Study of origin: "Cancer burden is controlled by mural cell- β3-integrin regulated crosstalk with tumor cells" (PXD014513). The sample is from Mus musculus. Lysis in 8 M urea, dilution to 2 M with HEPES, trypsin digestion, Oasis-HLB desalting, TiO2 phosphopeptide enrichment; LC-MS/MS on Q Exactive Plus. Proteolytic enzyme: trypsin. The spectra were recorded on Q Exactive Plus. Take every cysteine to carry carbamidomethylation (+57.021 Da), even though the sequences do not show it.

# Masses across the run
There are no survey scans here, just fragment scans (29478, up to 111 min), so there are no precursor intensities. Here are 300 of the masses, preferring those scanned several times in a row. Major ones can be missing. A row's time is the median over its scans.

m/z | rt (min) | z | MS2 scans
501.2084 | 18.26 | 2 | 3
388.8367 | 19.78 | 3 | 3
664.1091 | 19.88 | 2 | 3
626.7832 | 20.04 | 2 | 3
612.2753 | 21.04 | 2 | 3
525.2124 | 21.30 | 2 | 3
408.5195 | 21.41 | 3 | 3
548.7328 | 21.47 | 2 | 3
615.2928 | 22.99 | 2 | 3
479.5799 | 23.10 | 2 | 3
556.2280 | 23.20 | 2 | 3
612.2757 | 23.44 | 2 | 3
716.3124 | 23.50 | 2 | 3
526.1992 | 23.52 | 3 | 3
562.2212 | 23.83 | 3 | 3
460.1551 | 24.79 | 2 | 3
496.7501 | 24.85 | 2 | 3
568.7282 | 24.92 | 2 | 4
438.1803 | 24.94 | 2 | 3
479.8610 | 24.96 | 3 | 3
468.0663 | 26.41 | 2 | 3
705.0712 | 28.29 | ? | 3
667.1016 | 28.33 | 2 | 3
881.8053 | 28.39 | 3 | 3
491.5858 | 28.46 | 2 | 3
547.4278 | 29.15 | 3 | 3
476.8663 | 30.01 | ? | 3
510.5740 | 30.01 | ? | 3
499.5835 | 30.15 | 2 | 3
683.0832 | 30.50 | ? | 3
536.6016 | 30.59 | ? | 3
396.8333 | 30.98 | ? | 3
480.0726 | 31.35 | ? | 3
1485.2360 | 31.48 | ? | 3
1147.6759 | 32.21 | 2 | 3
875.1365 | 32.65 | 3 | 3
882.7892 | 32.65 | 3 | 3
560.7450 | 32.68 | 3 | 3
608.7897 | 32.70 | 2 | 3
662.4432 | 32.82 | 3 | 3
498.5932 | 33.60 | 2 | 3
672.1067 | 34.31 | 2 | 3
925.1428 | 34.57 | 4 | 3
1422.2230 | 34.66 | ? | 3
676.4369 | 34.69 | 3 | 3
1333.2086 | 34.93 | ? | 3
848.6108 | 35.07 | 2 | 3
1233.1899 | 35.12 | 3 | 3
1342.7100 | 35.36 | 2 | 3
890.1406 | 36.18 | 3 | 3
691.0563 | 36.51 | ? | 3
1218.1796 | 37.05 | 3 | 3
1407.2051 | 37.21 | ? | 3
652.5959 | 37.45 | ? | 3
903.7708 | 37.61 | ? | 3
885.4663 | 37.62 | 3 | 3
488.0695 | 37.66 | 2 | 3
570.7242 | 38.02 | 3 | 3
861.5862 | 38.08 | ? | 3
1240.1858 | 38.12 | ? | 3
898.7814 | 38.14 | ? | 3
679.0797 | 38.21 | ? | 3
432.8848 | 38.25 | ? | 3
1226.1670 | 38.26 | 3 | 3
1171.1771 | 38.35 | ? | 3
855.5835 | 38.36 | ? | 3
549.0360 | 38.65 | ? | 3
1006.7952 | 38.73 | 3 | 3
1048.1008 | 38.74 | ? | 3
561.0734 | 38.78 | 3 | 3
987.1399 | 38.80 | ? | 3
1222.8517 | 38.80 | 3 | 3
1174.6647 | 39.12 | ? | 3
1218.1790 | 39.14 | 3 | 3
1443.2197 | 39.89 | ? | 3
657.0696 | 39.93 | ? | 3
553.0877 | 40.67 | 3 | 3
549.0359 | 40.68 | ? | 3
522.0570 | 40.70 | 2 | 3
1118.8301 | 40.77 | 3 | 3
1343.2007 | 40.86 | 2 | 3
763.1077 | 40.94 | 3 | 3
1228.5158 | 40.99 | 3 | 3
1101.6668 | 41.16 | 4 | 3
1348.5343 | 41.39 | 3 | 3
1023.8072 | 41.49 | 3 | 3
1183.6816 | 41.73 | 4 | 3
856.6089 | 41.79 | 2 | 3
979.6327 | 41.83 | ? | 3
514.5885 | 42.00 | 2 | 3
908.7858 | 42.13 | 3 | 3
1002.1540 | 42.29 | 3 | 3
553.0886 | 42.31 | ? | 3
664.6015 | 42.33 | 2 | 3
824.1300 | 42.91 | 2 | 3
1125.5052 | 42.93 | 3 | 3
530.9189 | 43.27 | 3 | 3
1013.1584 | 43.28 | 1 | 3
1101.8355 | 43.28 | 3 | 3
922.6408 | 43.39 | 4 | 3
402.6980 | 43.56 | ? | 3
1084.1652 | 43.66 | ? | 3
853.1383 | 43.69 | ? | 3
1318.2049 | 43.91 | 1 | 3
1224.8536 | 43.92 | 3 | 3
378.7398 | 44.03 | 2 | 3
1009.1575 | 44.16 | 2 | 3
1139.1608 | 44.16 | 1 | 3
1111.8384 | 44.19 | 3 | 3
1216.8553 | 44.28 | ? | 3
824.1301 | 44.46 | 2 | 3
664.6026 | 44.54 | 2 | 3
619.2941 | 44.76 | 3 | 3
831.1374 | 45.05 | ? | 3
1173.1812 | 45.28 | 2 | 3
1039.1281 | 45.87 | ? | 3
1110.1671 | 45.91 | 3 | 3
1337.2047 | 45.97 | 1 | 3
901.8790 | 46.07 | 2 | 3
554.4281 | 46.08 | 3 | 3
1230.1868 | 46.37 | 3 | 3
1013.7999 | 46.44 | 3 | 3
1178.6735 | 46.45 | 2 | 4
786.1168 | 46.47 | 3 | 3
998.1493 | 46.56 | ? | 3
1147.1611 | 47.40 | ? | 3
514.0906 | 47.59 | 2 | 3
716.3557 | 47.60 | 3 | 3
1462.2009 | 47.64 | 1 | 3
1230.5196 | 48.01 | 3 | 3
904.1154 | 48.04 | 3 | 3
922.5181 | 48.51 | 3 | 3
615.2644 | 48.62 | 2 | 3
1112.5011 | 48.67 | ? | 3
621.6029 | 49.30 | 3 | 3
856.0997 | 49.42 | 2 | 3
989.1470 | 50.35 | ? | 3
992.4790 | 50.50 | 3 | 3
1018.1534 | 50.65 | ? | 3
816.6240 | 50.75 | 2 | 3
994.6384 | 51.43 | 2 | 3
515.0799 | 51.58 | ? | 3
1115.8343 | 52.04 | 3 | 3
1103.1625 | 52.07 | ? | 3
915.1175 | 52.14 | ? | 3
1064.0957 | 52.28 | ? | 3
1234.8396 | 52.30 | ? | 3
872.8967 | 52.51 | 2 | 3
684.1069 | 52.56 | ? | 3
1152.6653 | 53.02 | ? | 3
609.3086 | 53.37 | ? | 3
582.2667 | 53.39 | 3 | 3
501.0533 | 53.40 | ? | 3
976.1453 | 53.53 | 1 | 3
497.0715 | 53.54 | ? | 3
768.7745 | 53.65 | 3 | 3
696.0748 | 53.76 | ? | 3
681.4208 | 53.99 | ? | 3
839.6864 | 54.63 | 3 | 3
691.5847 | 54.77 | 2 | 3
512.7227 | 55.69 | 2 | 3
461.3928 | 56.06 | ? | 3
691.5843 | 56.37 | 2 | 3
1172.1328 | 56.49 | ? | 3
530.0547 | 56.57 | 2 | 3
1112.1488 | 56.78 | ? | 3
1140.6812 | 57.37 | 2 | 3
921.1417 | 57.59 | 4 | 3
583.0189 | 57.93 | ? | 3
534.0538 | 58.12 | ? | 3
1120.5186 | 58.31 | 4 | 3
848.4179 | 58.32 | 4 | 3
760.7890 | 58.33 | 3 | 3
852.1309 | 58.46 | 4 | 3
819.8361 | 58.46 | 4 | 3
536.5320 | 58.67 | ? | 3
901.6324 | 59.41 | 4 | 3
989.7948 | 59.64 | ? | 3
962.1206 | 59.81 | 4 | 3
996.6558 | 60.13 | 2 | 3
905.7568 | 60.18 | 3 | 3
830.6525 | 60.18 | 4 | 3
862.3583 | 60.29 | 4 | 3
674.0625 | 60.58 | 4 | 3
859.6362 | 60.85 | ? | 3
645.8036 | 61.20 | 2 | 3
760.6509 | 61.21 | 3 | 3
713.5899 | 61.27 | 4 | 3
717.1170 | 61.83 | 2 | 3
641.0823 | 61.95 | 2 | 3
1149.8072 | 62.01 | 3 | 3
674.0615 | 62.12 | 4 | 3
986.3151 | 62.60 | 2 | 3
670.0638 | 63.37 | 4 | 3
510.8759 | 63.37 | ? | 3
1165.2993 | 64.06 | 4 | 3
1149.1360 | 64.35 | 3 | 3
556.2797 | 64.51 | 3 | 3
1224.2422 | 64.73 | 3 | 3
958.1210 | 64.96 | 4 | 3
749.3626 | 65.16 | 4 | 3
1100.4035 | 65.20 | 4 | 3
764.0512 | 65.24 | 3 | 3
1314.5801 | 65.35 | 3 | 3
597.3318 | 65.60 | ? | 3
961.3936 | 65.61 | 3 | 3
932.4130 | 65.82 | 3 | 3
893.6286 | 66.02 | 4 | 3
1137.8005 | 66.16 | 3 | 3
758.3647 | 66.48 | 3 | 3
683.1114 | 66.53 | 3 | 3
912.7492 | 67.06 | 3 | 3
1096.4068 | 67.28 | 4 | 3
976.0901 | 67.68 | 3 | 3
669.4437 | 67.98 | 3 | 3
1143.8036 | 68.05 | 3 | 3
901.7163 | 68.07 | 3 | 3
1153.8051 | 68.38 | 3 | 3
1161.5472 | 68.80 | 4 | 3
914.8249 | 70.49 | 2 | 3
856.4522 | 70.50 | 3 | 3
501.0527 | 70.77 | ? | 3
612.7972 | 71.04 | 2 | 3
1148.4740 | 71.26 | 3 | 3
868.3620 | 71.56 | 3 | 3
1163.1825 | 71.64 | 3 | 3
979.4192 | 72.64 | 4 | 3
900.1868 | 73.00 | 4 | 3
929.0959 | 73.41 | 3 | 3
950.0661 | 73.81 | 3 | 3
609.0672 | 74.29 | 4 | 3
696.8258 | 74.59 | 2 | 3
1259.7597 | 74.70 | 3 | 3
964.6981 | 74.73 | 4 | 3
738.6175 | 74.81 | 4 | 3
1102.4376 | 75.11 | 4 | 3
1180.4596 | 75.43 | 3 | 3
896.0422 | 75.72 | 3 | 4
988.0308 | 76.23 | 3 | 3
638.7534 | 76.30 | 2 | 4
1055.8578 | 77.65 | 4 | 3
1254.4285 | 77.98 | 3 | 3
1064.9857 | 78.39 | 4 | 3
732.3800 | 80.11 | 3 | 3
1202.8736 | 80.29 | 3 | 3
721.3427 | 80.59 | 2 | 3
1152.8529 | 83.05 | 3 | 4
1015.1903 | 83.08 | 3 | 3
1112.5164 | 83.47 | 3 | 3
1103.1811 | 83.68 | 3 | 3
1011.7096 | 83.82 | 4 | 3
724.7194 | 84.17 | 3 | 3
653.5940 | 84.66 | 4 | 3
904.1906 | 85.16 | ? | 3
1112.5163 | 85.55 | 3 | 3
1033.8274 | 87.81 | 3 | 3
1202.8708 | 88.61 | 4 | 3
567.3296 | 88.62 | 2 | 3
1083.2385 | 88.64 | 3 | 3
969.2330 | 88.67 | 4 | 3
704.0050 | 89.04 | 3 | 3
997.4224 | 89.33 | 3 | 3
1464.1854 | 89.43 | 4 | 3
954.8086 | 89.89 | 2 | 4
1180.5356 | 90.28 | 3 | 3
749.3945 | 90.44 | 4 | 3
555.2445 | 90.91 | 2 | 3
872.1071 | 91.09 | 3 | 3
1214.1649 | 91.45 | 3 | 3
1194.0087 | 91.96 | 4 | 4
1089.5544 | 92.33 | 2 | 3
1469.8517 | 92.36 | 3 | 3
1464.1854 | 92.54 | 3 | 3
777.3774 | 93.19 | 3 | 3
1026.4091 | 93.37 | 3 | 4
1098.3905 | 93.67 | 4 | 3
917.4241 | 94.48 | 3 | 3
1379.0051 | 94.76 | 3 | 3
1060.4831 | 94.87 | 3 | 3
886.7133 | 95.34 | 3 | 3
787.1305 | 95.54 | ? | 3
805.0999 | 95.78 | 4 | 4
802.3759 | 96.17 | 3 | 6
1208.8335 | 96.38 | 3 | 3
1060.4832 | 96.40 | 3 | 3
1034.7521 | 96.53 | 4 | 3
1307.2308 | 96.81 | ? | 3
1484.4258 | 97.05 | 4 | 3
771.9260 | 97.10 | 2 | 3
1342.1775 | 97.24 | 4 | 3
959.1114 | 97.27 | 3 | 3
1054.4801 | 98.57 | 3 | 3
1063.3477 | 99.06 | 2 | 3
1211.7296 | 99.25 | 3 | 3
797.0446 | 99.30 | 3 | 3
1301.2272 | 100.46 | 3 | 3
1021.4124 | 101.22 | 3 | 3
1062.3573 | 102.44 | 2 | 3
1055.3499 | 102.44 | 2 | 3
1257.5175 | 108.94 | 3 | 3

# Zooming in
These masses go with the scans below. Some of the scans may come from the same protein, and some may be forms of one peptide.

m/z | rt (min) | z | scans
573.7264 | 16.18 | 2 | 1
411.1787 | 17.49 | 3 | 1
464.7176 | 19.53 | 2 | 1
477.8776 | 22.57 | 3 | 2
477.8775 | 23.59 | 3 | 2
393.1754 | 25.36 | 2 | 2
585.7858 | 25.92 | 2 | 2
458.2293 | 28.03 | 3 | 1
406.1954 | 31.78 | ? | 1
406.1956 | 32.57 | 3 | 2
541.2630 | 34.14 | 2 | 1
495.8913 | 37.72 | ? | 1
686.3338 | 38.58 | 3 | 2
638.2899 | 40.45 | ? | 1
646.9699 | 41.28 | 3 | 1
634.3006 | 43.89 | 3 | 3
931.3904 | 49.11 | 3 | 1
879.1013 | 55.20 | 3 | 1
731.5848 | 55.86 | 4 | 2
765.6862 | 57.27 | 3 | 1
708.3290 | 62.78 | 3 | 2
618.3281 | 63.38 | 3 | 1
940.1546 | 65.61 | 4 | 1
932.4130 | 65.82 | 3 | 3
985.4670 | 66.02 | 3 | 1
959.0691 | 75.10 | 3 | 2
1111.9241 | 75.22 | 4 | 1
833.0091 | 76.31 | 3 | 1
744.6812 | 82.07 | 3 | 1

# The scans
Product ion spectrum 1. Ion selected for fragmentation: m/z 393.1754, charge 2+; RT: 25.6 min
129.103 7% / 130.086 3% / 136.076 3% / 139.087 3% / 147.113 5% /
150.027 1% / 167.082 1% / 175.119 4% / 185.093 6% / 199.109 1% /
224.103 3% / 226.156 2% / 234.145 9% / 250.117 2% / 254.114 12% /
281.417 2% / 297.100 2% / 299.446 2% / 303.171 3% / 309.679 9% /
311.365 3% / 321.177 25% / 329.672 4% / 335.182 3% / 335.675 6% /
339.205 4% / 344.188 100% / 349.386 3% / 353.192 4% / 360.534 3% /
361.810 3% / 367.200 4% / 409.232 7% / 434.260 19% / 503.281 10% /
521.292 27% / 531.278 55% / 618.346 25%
Ranking:
1. S[Phospho]PSLSSK (0.99)
Source protein: Serine/arginine repetitive matrix protein 1 (Srrm1, Q52KI8) (or a close relative)
Peak annotations: 344.188 (parent-H3PO4++); 521.292 (y5); 618.346 (y6); 321.177 (y3); 434.260 (y4); 254.114 (b3-H3PO4); 503.281 (y5-H2O); 234.145 (y2); 309.679 (y6++); 129.103 (y1-H2O); 185.093 (internal PS); 147.113 (y1); 367.200 (b4-H3PO4); 130.086 (y1-NH3); 167.082 (b2-H3PO4)

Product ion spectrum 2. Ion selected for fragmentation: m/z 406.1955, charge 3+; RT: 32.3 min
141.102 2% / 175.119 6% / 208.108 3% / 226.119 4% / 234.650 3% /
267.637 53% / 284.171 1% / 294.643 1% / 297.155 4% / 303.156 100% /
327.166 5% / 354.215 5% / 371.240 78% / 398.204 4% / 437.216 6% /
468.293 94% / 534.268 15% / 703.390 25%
Ranking:
1. APQTSS[Phospho]PPPVR (0.65)
2. APQTS[Phospho]SPPPVR (0.30)
Source protein: Serine/arginine repetitive matrix protein 1 (Srrm1, Q52KI8)
Peak annotations for the first candidate: 468.293 (y4); 371.240 (y3); 175.119 (y1); 327.166 (internal PQT); 354.215 (y3-NH3); 398.204 (b4); 297.155 (b3); 226.119 (internal PQ); 234.650 (y4++); 141.102 (a2)

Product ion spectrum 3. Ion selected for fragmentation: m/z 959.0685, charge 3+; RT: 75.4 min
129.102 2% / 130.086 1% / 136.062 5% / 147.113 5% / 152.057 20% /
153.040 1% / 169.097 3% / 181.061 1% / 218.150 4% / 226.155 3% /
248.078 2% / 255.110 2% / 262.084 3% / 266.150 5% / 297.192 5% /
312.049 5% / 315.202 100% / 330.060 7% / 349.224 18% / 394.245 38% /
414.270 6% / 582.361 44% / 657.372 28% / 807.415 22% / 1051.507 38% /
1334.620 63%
Ranking:
1. KPPAPPS[Phospho]PVQS[Phospho]QS[Phospho]PSTNWS[Phospho]PAVPAK (0.50)
2. KPPAPPS[Phospho]PVQSQS[Phospho]PS[Phospho]TNWS[Phospho]PAVPAK (0.15)
3. KPPAPPS[Phospho]PVQSQS[Phospho]PST[Phospho]NWS[Phospho]PAVPAK (0.05)
Source protein: Serine/arginine repetitive matrix protein 1 (Srrm1, Q52KI8), if the peptide is right
Peak annotations for the first candidate: 315.202 (y3); 1334.620 (y12); 582.361 (y6); 394.245 (b4); 657.372 (b7-H3PO4); 414.270 (y4); 266.150 (internal PPA); 147.113 (y1); 297.192 (y3-H2O); 218.150 (y2); 169.097 (internal PA); 226.155 (b2); 129.102 (y1-H2O); 130.086 (y1-NH3)

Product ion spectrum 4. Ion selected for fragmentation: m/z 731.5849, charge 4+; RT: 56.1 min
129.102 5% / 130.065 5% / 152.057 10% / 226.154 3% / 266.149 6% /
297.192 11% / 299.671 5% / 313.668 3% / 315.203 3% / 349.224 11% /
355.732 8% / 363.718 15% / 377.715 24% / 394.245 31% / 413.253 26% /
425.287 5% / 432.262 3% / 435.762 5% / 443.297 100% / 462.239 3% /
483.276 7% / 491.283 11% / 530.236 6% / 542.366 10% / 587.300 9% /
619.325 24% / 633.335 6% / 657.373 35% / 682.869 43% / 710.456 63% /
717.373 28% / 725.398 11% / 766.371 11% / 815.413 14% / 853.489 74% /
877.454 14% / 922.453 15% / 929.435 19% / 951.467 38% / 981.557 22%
Ranking:
1. KPPAPPS[Phospho]PVQSQS[Phospho]PSTNWS[Phospho]PAVPAKK (0.95)
Source protein: Serine/arginine repetitive matrix protein 1 (Srrm1, Q52KI8)
Peak annotations: 443.297 (y4); 853.489 (b9-H3PO4); 710.456 (y7); 682.869 (y13-H3PO4++); 951.467 (b9); 657.373 (b7-H3PO4); 394.245 (b4); 377.715 (b8-H3PO4++); 981.557 (b10-H3PO4); 877.454 (y8); 766.371 (y14-H3PO4++); 491.283 (b10-H3PO4++); 297.192 (internal PAK); 542.366 (y5); 355.732 (y7++); 266.149 (internal PPA); 425.287 (y4-H2O); 129.102 (y1-H2O); 226.154 (b2)

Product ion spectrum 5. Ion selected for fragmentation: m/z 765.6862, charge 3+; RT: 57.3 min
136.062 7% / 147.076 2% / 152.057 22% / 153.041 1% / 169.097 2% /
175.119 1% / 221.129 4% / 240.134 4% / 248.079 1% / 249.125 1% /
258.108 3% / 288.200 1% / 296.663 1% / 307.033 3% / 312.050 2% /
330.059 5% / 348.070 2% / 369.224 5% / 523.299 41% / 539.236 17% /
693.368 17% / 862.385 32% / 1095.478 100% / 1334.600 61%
Ranking:
1. RYWEEETTPAAVATS[Phospho]PGPPR (0.90)
Source protein: WD repeat-containing protein 46 (Wdr46, Q9Z0H1)
Peak annotations: 1095.478 (b8); 1334.600 (b11); 523.299 (y5); 862.385 (y8); 693.368 (y7-H3PO4); 539.236 (b8-H2O++); 369.224 (y3); 240.134 (internal PAA); 169.097 (internal PA); 175.119 (y1); 296.663 (y6-H3PO4++)

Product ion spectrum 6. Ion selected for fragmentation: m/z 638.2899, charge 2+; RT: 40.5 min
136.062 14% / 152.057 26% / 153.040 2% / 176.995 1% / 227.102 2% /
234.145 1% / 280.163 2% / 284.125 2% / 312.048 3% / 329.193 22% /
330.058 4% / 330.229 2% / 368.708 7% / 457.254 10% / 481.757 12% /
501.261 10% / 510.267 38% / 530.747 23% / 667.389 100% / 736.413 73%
Ranking:
1. ASGPES[Phospho]PLQGPR (0.95)
Source protein: Histone-lysine N-methyltransferase 2B (Kmt2b, O08550)
Peak annotations: 667.389 (y6); 736.413 (y7-H3PO4); 510.267 (y10-H3PO4++); 530.747 (y9++); 329.193 (y3); 481.757 (y9-H3PO4++); 457.254 (y4); 368.708 (y7-H3PO4++); 284.125 (internal GPE); 227.102 (internal PE)

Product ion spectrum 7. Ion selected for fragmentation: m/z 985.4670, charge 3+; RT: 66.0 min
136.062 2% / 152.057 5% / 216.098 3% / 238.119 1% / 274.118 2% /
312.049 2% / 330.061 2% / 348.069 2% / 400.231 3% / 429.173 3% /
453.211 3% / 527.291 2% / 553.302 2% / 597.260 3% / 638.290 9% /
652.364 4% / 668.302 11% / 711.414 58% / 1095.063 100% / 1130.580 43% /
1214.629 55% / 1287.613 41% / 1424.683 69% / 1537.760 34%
Ranking:
1. SQSGS[Phospho]PAAPVEQVVIHTDTSGDPTLPQR (0.60)
2. SQS[Phospho]GSPAAPVEQVVIHTDTSGDPTLPQR (0.30)
Source protein: Mediator of DNA damage checkpoint protein 1 (Mdc1, Q5PSV9)
Peak annotations for the first candidate: 1095.063 (y20++); 1424.683 (y13); 711.414 (y6); 1214.629 (y23++); 1130.580 (y21++); 1287.613 (y12); 1537.760 (y14); 668.302 (b8-H3PO4); 652.364 (internal PVEQVV); 400.231 (y3); 597.260 (b7-H3PO4); 429.173 (b5-H3PO4); 216.098 (b2); 553.302 (internal PVEQV)

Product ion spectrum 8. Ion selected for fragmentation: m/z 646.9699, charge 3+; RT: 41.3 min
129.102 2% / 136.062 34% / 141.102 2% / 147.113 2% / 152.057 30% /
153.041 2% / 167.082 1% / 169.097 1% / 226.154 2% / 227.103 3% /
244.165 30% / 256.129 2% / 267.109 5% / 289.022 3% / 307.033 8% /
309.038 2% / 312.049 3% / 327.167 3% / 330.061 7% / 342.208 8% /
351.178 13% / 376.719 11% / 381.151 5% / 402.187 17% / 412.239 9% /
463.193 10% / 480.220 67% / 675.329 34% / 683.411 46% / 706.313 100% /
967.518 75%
Ranking:
1. VNHEPEPASGAS[Phospho]PGATIPK (0.98)
Source protein: Myc box-dependent-interacting protein 1 (Bin1, O08539)
Peak annotations: 706.313 (b6); 967.518 (y11-H3PO4); 480.220 (b4); 683.411 (y7); 244.165 (y2); 402.187 (b7++); 351.178 (b3); 376.719 (y8-H3PO4++); 463.193 (b4-NH3); 412.239 (y9-H3PO4++); 342.208 (y7++); 267.109 (internal HE); 381.151 (internal NHE); 327.167 (internal PGAT); 227.103 (internal EP); 147.113 (y1); 129.102 (y1-H2O); 226.154 (y2-H2O); 256.129 (internal PAS); 141.102 (internal PA-CO); 169.097 (internal PA)

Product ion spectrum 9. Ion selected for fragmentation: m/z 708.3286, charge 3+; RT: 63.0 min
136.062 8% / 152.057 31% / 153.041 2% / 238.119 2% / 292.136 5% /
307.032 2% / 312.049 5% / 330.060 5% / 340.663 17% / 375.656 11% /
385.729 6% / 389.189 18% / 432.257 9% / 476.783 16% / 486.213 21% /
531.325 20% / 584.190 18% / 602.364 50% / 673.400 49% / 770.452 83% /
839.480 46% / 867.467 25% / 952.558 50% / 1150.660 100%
Ranking:
1. MDRT[Phospho]PPPPTLS[Phospho]PAAVTVGR (0.99)
Source protein: Polyhomeotic-like protein 3 (Phc3, Q8CHP6)
Peak annotations: 1150.660 (y12-H3PO4); 770.452 (y8); 952.558 (y10-H3PO4); 602.364 (y6); 673.400 (y7); 839.480 (y9-H3PO4); 486.213 (b4-H3PO4); 531.325 (y5); 389.189 (b7-H3PO4++); 584.190 (b4); 340.663 (b6-H3PO4++); 476.783 (y10-H3PO4++); 432.257 (y4); 385.729 (y8++); 292.136 (b5-H3PO4++)

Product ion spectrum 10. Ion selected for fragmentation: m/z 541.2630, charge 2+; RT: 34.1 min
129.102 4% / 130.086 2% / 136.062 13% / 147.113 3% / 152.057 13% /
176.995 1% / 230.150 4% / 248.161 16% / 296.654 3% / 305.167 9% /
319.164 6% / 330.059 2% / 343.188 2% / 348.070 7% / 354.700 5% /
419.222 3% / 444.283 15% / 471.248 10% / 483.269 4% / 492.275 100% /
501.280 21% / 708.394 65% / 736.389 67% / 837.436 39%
Ranking:
1. RWQS[Phospho]PVTK (0.99)
Source protein: Serine/arginine repetitive matrix protein 1 (Srrm1, Q52KI8)
Peak annotations: 492.275 (parent-H3PO4++); 736.389 (b6-H3PO4); 837.436 (b7-H3PO4); 248.161 (y2); 444.283 (y4); 471.248 (b3); 319.164 (b5-H3PO4++); 230.150 (y2-H2O); 129.102 (y1-H2O); 419.222 (b7-H3PO4++); 147.113 (y1); 343.188 (b2); 130.086 (y1-NH3)

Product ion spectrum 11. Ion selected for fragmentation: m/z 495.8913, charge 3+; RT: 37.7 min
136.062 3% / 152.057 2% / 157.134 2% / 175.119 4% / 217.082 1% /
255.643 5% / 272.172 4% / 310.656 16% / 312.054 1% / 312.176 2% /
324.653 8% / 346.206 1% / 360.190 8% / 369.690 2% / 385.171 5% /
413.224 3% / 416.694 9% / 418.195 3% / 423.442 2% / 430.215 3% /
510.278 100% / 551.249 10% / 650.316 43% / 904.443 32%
Ranking:
1. VPSEAPS[Phospho]PMPTHR (0.95)
Source protein: Sodium-dependent neutral amino acid transporter SLC6A17 (Slc6a17, Q8BJI1)
Peak annotations: 510.278 (y4); 650.316 (b7-H3PO4); 904.443 (y8-H3PO4); 255.643 (y4++); 385.171 (internal PSEA); 175.119 (y1); 413.224 (y3); 369.690 (y6++); 312.176 (y2); 217.082 (internal SE)

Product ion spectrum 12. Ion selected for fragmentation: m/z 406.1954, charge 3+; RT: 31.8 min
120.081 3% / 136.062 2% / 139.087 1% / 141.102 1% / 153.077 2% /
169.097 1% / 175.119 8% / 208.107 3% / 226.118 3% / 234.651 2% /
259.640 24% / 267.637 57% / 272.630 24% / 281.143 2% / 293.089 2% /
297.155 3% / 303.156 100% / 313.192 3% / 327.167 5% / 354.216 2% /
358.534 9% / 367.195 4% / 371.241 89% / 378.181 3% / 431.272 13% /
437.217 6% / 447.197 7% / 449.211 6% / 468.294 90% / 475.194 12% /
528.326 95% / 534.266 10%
Ranking:
1. APQTSS[Phospho]PPPVR (0.55)
2. APQTS[Phospho]SPPPVR (0.35)
3. APQT[Phospho]SSPPPVR (0.10)
Source protein: Serine/arginine repetitive matrix protein 1 (Srrm1, Q52KI8)
Peak annotations for the first candidate: 468.294 (y4); 371.241 (y3); 175.119 (y1); 327.167 (internal PQT); 297.155 (b3); 354.216 (y3-NH3); 234.651 (y4++); 169.097 (b2); 141.102 (a2)

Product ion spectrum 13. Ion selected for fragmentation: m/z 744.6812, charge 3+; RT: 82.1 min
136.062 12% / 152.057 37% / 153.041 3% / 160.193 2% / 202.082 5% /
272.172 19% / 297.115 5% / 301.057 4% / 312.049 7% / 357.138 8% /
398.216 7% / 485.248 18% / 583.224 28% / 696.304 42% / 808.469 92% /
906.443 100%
Ranking:
1. [Acetyl]-ASNPGSDAALGTQNPLLSGS[Phospho]PR (0.60)
Source protein: EF-hand calcium-binding domain-containing protein 7 (Efcab7, Q8VDY4), if the peptide is right
Peak annotations: 906.443 (y8); 808.469 (y8-H3PO4); 696.304 (y6); 583.224 (y5); 272.172 (y2); 485.248 (y5-H3PO4); 357.138 (internal PGSD); 398.216 (y4-H3PO4); 297.115 (b3-H2O); 202.082 (internal SN)

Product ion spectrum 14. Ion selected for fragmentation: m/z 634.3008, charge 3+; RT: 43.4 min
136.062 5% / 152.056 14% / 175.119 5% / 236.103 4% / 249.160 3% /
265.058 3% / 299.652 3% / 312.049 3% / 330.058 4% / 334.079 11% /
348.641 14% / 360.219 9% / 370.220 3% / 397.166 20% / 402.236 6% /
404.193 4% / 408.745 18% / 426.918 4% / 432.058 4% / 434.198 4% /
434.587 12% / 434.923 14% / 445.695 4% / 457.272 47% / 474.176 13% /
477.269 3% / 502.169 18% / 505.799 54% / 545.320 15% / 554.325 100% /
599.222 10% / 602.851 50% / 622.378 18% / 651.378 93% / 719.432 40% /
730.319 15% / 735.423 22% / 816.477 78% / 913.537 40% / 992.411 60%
Ranking:
1. S[Phospho]PS[Phospho]PAPPPPPPPPPPRR (0.99)
Source protein: Serine/arginine repetitive matrix protein 1 (Srrm1, Q52KI8)
Peak annotations: 554.325 (y10++); 651.378 (y12++); 816.477 (y7); 505.799 (y9++); 602.851 (y11++); 457.272 (y8++); 913.537 (y8); 719.432 (y6); 735.423 (y14++); 408.745 (y7++); 502.169 (b5-H3PO4); 622.378 (y5); 545.320 (internal PPPPR); 334.079 (b3-H3PO4); 599.222 (b6-H3PO4); 360.219 (y6++); 175.119 (y1); 432.058 (b3); 265.058 (b2)

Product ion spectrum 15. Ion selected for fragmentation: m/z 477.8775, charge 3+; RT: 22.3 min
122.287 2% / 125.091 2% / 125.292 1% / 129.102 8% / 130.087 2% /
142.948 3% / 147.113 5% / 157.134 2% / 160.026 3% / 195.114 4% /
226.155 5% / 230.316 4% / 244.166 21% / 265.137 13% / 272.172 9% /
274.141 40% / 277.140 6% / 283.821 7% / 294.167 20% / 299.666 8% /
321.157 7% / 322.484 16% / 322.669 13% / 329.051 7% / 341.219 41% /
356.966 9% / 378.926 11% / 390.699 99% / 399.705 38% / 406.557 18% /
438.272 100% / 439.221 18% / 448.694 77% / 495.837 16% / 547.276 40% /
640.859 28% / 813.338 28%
Ranking:
1. HRPSS[Phospho]PAT[Phospho]PPPK (0.80)
2. HRPS[Phospho]SPAT[Phospho]PPPK (0.15)
Source protein: Serine/arginine repetitive matrix protein 1 (Srrm1, Q52KI8)
Peak annotations for the first candidate: 438.272 (y4); 448.694 (b8-H3PO4++); 341.219 (y3); 274.141 (b5-H3PO4++); 547.276 (b5-H3PO4); 813.338 (b7); 244.166 (y2); 294.167 (b2); 322.669 (b6-H3PO4++); 129.102 (y1-H2O); 277.140 (b2-NH3); 226.155 (y2-H2O); 147.113 (y1); 195.114 (internal PP); 130.087 (y1-NH3)

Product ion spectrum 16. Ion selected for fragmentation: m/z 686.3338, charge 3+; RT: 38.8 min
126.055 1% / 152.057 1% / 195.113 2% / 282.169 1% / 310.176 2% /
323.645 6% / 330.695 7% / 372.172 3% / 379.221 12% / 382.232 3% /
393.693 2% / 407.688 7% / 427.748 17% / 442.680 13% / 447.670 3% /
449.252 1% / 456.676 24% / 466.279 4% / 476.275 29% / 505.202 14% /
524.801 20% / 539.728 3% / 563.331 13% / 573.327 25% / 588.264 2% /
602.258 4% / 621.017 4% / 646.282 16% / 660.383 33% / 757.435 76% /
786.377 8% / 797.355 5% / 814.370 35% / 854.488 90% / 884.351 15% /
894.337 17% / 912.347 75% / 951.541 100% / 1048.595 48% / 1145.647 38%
Ranking:
1. RRS[Phospho]PS[Phospho]PAPPPPPPPPPPR (0.99)
Source protein: Serine/arginine repetitive matrix protein 1 (Srrm1, Q52KI8)
Peak annotations: 951.541 (y9); 854.488 (y8); 757.435 (y7); 912.347 (b7); 1048.595 (y10); 1145.647 (y11); 814.370 (b7-H3PO4); 660.383 (y6); 476.275 (y9++); 573.327 (y11++); 456.676 (b7++); 524.801 (y10++); 427.748 (y8++); 894.337 (b7-H2O); 646.282 (b5-H3PO4); 884.351 (a7); 505.202 (b8++); 563.331 (y5); 379.221 (y7++); 407.688 (b7-H3PO4++); 330.695 (y6++); 323.645 (b5-H3PO4++); 602.258 (b10++); 466.279 (y4); 447.670 (b7-H2O++); 372.172 (b6-H3PO4++); 382.232 (b3-H3PO4); 195.113 (internal PP); 449.252 (y4-NH3); 282.169 (y5++)

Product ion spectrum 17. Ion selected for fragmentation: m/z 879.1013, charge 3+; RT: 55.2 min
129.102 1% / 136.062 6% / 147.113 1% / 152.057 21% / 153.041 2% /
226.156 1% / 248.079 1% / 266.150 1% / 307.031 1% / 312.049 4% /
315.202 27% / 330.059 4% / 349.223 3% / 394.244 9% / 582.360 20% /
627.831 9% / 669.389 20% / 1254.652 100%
Ranking:
1. KPPAPPS[Phospho]PVQSQSPSTNWSPAVPAK (0.60)
2. KPPAPPSPVQSQS[Phospho]PSTNWSPAVPAK (0.15)
3. KPPAPPSPVQS[Phospho]QSPSTNWSPAVPAK (0.15)
Source protein: Serine/arginine repetitive matrix protein 1 (Srrm1, Q52KI8)
Peak annotations for the first candidate: 1254.652 (y12); 315.202 (y3); 669.389 (y7); 582.360 (y6); 627.831 (y12++); 394.244 (b4); 266.150 (internal PPA); 147.113 (y1); 129.102 (y1-H2O); 226.156 (b2)

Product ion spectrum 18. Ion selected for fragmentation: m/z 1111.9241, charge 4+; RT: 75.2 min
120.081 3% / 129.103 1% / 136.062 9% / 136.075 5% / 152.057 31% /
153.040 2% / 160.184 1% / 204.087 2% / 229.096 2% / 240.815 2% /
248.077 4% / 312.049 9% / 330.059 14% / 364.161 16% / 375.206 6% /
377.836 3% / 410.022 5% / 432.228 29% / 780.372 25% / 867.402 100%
Ranking: not identified

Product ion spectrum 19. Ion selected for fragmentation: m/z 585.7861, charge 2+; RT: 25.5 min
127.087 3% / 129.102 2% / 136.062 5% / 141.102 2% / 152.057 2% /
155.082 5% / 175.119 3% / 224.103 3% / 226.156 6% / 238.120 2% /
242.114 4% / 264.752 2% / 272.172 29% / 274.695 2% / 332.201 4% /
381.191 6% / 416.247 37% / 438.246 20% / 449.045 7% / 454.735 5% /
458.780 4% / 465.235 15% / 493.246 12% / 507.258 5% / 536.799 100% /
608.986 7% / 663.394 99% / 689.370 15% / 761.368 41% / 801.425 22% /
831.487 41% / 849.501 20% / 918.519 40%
Ranking:
1. GPSPAPKPS[Phospho]PR (0.95)
Source protein: EF-hand calcium-binding domain-containing protein 7 (Efcab7, Q8VDY4)
Peak annotations: 536.799 (parent-H3PO4++); 663.394 (y6-H3PO4); 831.487 (y8-H3PO4); 761.368 (y6); 918.519 (y9-H3PO4); 416.247 (y8-H3PO4++); 272.172 (y2); 801.425 (b9-H3PO4); 438.246 (y4-H3PO4); 465.235 (y8++); 226.156 (internal PK); 381.191 (y6++); 507.258 (b6); 155.082 (b2); 242.114 (b3); 332.201 (y6-H3PO4++); 127.087 (a2); 224.103 (b3-H2O); 175.119 (y1)

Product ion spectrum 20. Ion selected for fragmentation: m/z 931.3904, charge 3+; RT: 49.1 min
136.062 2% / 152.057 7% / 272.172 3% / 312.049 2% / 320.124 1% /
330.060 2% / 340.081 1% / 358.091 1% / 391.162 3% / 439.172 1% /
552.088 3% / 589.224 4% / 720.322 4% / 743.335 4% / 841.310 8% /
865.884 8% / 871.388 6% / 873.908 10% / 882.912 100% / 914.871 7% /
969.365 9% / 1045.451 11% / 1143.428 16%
Ranking:
1. SYSALSEPEPQSSASQSSGASEADS[Phospho]PR (0.60)
Source protein: Mediator of DNA damage checkpoint protein 1 (Mdc1, Q5PSV9), if the peptide is right
Peak annotations: 1143.428 (y11); 1045.451 (y11-H3PO4); 969.365 (y9); 865.884 (y18-H3PO4++); 841.310 (y7); 914.871 (y18++); 871.388 (y9-H3PO4); 743.335 (y7-H3PO4); 720.322 (b7-H2O); 272.172 (y2); 391.162 (b4-H2O); 320.124 (b3-H2O); 439.172 (y3)

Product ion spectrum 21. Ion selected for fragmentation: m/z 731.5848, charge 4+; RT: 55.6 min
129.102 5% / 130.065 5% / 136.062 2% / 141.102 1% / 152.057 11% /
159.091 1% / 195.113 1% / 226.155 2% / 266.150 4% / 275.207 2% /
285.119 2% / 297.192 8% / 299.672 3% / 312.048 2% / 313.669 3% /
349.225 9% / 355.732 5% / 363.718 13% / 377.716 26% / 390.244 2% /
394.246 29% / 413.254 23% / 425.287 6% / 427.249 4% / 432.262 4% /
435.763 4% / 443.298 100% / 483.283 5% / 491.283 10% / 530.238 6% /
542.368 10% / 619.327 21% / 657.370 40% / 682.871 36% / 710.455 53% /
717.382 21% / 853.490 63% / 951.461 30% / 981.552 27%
Same precursor as scan 4. The peaks in common include that scan's b2, b4, b9, y4, y5, y7 and y7++.
Ranking:
1. KPPAPPS[Phospho]PVQSQS[Phospho]PSTNWS[Phospho]PAVPAKK (0.85)
2. KPPAPPS[Phospho]PVQS[Phospho]QSPSTNWS[Phospho]PAVPAKK (0.10)
Source protein: Serine/arginine repetitive matrix protein 1 (Srrm1, Q52KI8)
Peak annotations for the first candidate: 443.298 (y4); 853.490 (b9-H3PO4); 710.455 (y7); 657.370 (b7-H3PO4); 682.871 (y13-H3PO4++); 951.461 (b9); 394.246 (b4); 981.552 (b10-H3PO4); 377.716 (b8-H3PO4++); 491.283 (b10-H3PO4++); 542.368 (y5); 297.192 (internal PAK); 425.287 (y4-H2O); 355.732 (y7++); 129.102 (y1-H2O); 483.283 (y9-H3PO4++); 266.150 (internal PPA); 427.249 (b9-H3PO4++); 390.244 (y8-H3PO4++); 226.155 (b2); 275.207 (y2); 195.113 (internal PP); 159.091 (W immonium)

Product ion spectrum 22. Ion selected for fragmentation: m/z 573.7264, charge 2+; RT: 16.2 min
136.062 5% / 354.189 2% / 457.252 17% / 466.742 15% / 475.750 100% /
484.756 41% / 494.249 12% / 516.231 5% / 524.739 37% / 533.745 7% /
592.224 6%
Ranking:
1. RGAS[Phospho]AS[Phospho]PQGR (0.60)
Source protein: Serine/arginine repetitive matrix protein 1 (Srrm1, Q52KI8), if the peptide is right
Peak annotations: 524.739 (parent-H3PO4++); 457.252 (y4); 592.224 (b6-H3PO4); 354.189 (b4-H3PO4)

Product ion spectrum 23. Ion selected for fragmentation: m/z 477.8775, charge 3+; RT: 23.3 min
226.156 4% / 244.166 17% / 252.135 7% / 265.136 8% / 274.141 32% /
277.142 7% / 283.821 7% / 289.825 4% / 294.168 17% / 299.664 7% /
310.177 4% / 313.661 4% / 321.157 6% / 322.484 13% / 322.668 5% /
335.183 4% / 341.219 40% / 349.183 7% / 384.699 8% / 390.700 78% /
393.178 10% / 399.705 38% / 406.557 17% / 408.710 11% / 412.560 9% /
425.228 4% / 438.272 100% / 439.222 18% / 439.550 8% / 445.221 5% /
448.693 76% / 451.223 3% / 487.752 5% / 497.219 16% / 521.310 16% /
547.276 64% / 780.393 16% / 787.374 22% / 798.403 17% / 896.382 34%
Ranking:
1. HRPSS[Phospho]PAT[Phospho]PPPK (0.80)
2. HRPS[Phospho]SPAT[Phospho]PPPK (0.15)
Source protein: Serine/arginine repetitive matrix protein 1 (Srrm1, Q52KI8)
Peak annotations for the first candidate: 438.272 (y4); 448.693 (b8-H3PO4++); 547.276 (b5-H3PO4); 341.219 (y3); 896.382 (b8-H3PO4); 274.141 (b5-H3PO4++); 787.374 (y7); 294.168 (b2); 244.166 (y2); 521.310 (y5-H3PO4); 497.219 (b9-H3PO4++); 277.142 (b2-NH3); 322.668 (b6-H3PO4++); 445.221 (parent-H3PO4+++); 226.156 (y2-H2O)

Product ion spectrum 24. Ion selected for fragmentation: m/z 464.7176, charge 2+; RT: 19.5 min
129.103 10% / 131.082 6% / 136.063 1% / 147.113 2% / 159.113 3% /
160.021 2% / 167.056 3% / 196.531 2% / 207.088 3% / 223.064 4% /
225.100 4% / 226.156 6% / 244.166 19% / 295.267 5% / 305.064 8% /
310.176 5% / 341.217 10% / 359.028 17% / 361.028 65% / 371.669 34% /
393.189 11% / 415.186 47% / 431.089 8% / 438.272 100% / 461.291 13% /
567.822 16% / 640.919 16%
Ranking:
1. VSHS[Phospho]PPPK (0.98)
Source protein: Serine/arginine repetitive matrix protein 1 (Srrm1, Q52KI8)
Peak annotations: 438.272 (y4); 415.186 (y7++); 371.669 (y6++); 244.166 (y2); 393.189 (b4-H3PO4); 341.217 (y3); 129.103 (y1-H2O); 305.064 (internal HS[Phospho]); 226.156 (y2-H2O); 225.100 (internal SH); 207.088 (internal SH-H2O); 159.113 (a2); 147.113 (y1)

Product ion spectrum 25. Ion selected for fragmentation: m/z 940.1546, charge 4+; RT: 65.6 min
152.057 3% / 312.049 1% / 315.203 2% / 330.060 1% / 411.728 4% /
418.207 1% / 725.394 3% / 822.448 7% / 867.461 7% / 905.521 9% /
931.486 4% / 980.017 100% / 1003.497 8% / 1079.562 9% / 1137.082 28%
Ranking:
1. KS[Phospho]PSS[Phospho]ES[Phospho]EAENVDAQPQSTVRPEEIPPIPENR (0.25)
2. KS[Phospho]PS[Phospho]SES[Phospho]EAENVDAQPQSTVRPEEIPPIPENR (0.25)
3. KS[Phospho]PS[Phospho]S[Phospho]ESEAENVDAQPQSTVRPEEIPPIPENR (0.25)
4. KSPS[Phospho]S[Phospho]ES[Phospho]EAENVDAQPQSTVRPEEIPPIPENR (0.05)
Source protein: Peptidyl-prolyl cis-trans isomerase G (Ppig, A2AR02), if the peptide is right
Peak annotations for the first candidate: 980.017 (y17++); 1137.082 (y20++); 1079.562 (y19++); 822.448 (y7); 867.461 (y15++); 931.486 (y16++); 411.728 (y7++); 725.394 (y6); 418.207 (y3)

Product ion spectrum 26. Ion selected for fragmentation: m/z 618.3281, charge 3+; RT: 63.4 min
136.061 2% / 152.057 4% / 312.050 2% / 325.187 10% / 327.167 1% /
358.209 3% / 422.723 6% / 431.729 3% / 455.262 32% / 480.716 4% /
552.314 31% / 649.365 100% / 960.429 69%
Ranking:
1. ARPTS[Phospho]AGGLSLLPPPPGGK (0.30)
2. ARPTSAGGLS[Phospho]LLPPPPGGK (0.15)
3. ARPT[Phospho]SAGGLSLLPPPPGGK (0.15)
Source protein: Adaptin ear-binding coat-associated protein 2 (Necap2, Q9D1J1), if the peptide is right
Peak annotations for the first candidate: 649.365 (y7); 960.429 (b10-H2O); 455.262 (y5); 552.314 (y6); 325.187 (y7++); 480.716 (b10-H2O++); 358.209 (y4)

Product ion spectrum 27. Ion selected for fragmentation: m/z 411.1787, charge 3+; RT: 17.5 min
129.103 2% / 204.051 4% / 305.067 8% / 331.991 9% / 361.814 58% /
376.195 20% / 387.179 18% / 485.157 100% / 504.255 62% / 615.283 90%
Ranking:
1. HS[Phospho]PTPQQSNR (0.85)
Source protein: Serine/arginine repetitive matrix protein 1 (Srrm1, Q52KI8)
Peak annotations: 485.157 (b4-H2O); 615.283 (y5-NH3); 504.255 (y4); 376.195 (y3); 305.067 (b2)

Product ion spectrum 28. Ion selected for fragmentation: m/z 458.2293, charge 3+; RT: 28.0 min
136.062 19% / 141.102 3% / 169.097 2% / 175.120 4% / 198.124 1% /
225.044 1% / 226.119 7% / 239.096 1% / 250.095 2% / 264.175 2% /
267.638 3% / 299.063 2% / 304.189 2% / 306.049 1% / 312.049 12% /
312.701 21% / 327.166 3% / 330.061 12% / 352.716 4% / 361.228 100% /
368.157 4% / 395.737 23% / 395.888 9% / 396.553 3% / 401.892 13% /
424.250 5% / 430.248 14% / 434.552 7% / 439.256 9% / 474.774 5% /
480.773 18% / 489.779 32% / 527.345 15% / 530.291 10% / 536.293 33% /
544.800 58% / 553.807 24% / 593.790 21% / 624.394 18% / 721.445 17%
Ranking:
1. APQTSS[Phospho]PPPVRR (0.95)
Source protein: Serine/arginine repetitive matrix protein 1 (Srrm1, Q52KI8)
Peak annotations: 361.228 (y6++); 489.779 (y9-H3PO4++); 553.807 (y10-H3PO4++); 395.737 (y7-H3PO4++); 312.701 (y5++); 593.790 (y10-H2O++); 624.394 (y5); 721.445 (y6); 527.345 (y4); 439.256 (y8-H3PO4++); 226.119 (internal PQ); 434.552 (y11+++); 175.120 (y1); 352.716 (y6-NH3++); 327.166 (internal PQT); 141.102 (a2); 264.175 (y4++); 169.097 (b2); 304.189 (y5-NH3++); 198.124 (internal PQ-CO)

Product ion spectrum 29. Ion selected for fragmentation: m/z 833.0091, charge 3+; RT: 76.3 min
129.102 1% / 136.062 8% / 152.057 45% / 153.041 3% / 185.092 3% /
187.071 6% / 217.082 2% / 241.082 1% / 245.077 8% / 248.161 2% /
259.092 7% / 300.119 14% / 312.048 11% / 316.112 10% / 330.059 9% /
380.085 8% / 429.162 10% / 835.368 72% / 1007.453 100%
Ranking:
1. [Acetyl]-AADEEPDS[Phospho]PSGALQTAAEEEETK (0.70)
2. [Acetyl]-AADEEPDSPS[Phospho]GALQTAAEEEETK (0.15)
Source protein: Probable ATP-dependent RNA helicase DDX47 (Ddx47, Q9CWX9)
Peak annotations for the first candidate: 1007.453 (y9); 835.368 (y7); 300.119 (b3); 316.112 (internal ADE); 429.162 (b4); 245.077 (internal DE); 380.085 (internal PDS[Phospho]); 259.092 (internal EE); 187.071 (internal AD); 185.092 (b2); 248.161 (y2); 217.082 (internal DE-CO); 241.082 (internal EE-H2O); 129.102 (y1-H2O)

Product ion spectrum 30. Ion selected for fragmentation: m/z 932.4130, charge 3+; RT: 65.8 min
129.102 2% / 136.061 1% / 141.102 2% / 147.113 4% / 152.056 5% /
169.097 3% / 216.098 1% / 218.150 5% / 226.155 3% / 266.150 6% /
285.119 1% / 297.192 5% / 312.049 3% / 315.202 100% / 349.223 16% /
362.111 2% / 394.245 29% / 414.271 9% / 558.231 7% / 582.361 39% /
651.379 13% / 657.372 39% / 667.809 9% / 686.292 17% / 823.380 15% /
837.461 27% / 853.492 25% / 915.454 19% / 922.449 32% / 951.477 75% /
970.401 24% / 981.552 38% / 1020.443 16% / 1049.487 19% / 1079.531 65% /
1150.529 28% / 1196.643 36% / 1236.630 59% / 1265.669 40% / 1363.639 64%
Relative to scan 21, the neutral mass is about 128.09 Da lighter. Recurring here: that scan's b2, b4 and b9. Shifted by that mass: scan 21's y2 to 147.113 (y1 here), y4 to 315.202 (y3 here), y5 to 414.271 (y4 here), y7 to 582.361 (y6 here).
Ranking:
1. KPPAPPS[Phospho]PVQSQS[Phospho]PSTNWS[Phospho]PAVPAK (0.95)
Source protein: Serine/arginine repetitive matrix protein 1 (Srrm1, Q52KI8)
Peak annotations: 315.202 (y3); 951.477 (b9); 1079.531 (b10); 1363.639 (b13-H3PO4); 1236.630 (y12-H3PO4); 582.361 (y6); 657.372 (b7-H3PO4); 981.552 (b10-H3PO4); 1196.643 (b12-H3PO4); 394.245 (b4); 1150.529 (y10); 837.461 (y8-H3PO4); 853.492 (b9-H3PO4); 1049.487 (y9); 686.292 (internal PPS[Phospho]PVQ); 651.379 (y7-H3PO4); 414.271 (y4); 667.809 (y12++); 558.231 (internal PPS[Phospho]PV); 266.150 (internal PPA); 218.150 (y2); 297.192 (y3-H2O); 147.113 (y1); 226.155 (b2); 169.097 (internal PA); 129.102 (y1-H2O); 362.111 (internal PPS[Phospho]); 141.102 (internal PA-CO); 216.098 (internal QS)

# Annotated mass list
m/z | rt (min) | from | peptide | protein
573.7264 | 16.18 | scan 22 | RGAS[Phospho]AS[Phospho]PQGR (uncertain) | Srrm1, if the peptide is right
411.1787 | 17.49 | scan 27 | HS[Phospho]PTPQQSNR | Srrm1
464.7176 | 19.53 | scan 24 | VSHS[Phospho]PPPK | Srrm1
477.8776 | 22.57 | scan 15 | HRPSS[Phospho]PAT[Phospho]PPPK (site uncertain) | Srrm1
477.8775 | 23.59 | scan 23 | HRPSS[Phospho]PAT[Phospho]PPPK (site uncertain) | Srrm1
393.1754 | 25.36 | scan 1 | S[Phospho]PSLSSK | Srrm1 (or a close relative)
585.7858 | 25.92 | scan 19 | GPSPAPKPS[Phospho]PR | Efcab7
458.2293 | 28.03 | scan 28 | APQTSS[Phospho]PPPVRR | Srrm1
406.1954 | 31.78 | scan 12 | APQTSS[Phospho]PPPVR (site uncertain) | Srrm1
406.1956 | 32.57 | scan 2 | APQTSS[Phospho]PPPVR (site uncertain) | Srrm1
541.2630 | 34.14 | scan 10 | RWQS[Phospho]PVTK | Srrm1
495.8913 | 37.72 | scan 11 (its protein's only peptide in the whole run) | VPSEAPS[Phospho]PMPTHR | Slc6a17 (rests on one peptide)
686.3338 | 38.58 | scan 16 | RRS[Phospho]PS[Phospho]PAPPPPPPPPPPR | Srrm1
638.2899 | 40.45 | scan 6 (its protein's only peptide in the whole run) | ASGPES[Phospho]PLQGPR | Kmt2b (rests on one peptide)
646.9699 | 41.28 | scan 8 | VNHEPEPASGAS[Phospho]PGATIPK | Bin1
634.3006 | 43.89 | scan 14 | S[Phospho]PS[Phospho]PAPPPPPPPPPPRR | Srrm1
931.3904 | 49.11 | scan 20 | SYSALSEPEPQSSASQSSGASEADS[Phospho]PR (uncertain) | Mdc1, if the peptide is right
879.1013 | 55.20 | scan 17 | KPPAPPS[Phospho]PVQSQSPSTNWSPAVPAK (site uncertain) | Srrm1
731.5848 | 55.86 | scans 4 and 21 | KPPAPPS[Phospho]PVQSQS[Phospho]PSTNWS[Phospho]PAVPAKK | Srrm1
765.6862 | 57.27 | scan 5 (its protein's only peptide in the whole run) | RYWEEETTPAAVATS[Phospho]PGPPR | Wdr46 (rests on one peptide)
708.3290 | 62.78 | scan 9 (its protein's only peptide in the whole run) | MDRT[Phospho]PPPPTLS[Phospho]PAAVTVGR | Phc3 (rests on one peptide)
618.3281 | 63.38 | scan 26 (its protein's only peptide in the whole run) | ARPTS[Phospho]AGGLSLLPPPPGGK (only a guess) | Necap2, if the peptide is right (rests on one peptide)
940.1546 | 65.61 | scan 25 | KS[Phospho]PSS[Phospho]ES[Phospho]EAENVDAQPQSTVRPEEIPPIPENR (only a guess) | Ppig, if the peptide is right
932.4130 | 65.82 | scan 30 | KPPAPPS[Phospho]PVQSQS[Phospho]PSTNWS[Phospho]PAVPAK | Srrm1
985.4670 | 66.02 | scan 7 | SQSGS[Phospho]PAAPVEQVVIHTDTSGDPTLPQR (site uncertain) | Mdc1
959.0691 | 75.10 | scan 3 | KPPAPPS[Phospho]PVQS[Phospho]QS[Phospho]PSTNWS[Phospho]PAVPAK (uncertain) | Srrm1, if the peptide is right
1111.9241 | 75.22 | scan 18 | unlabelled | -
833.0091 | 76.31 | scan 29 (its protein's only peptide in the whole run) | [Acetyl]-AADEEPDS[Phospho]PSGALQTAAEEEETK (site uncertain) | Ddx47 (rests on one peptide)
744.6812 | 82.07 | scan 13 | [Acetyl]-ASNPGSDAALGTQNPLLSGS[Phospho]PR (uncertain) | Efcab7, if the peptide is right

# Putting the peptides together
- Scans 1, 2, 4, 10, 12, 14, 15, 16, 17, 21, 23, 24, 27, 28 and 30: 11 peptides of Serine/arginine repetitive matrix protein 1 (Srrm1, Q52KI8). These scans cover residues 397-408, 411-420, 547-554, 570-588, 654-661, 672-678, 709-720 and 804-829 of its 946 residues. 1 of the peptides could also come from a close relative. Scans 3 and 22 may belong here too.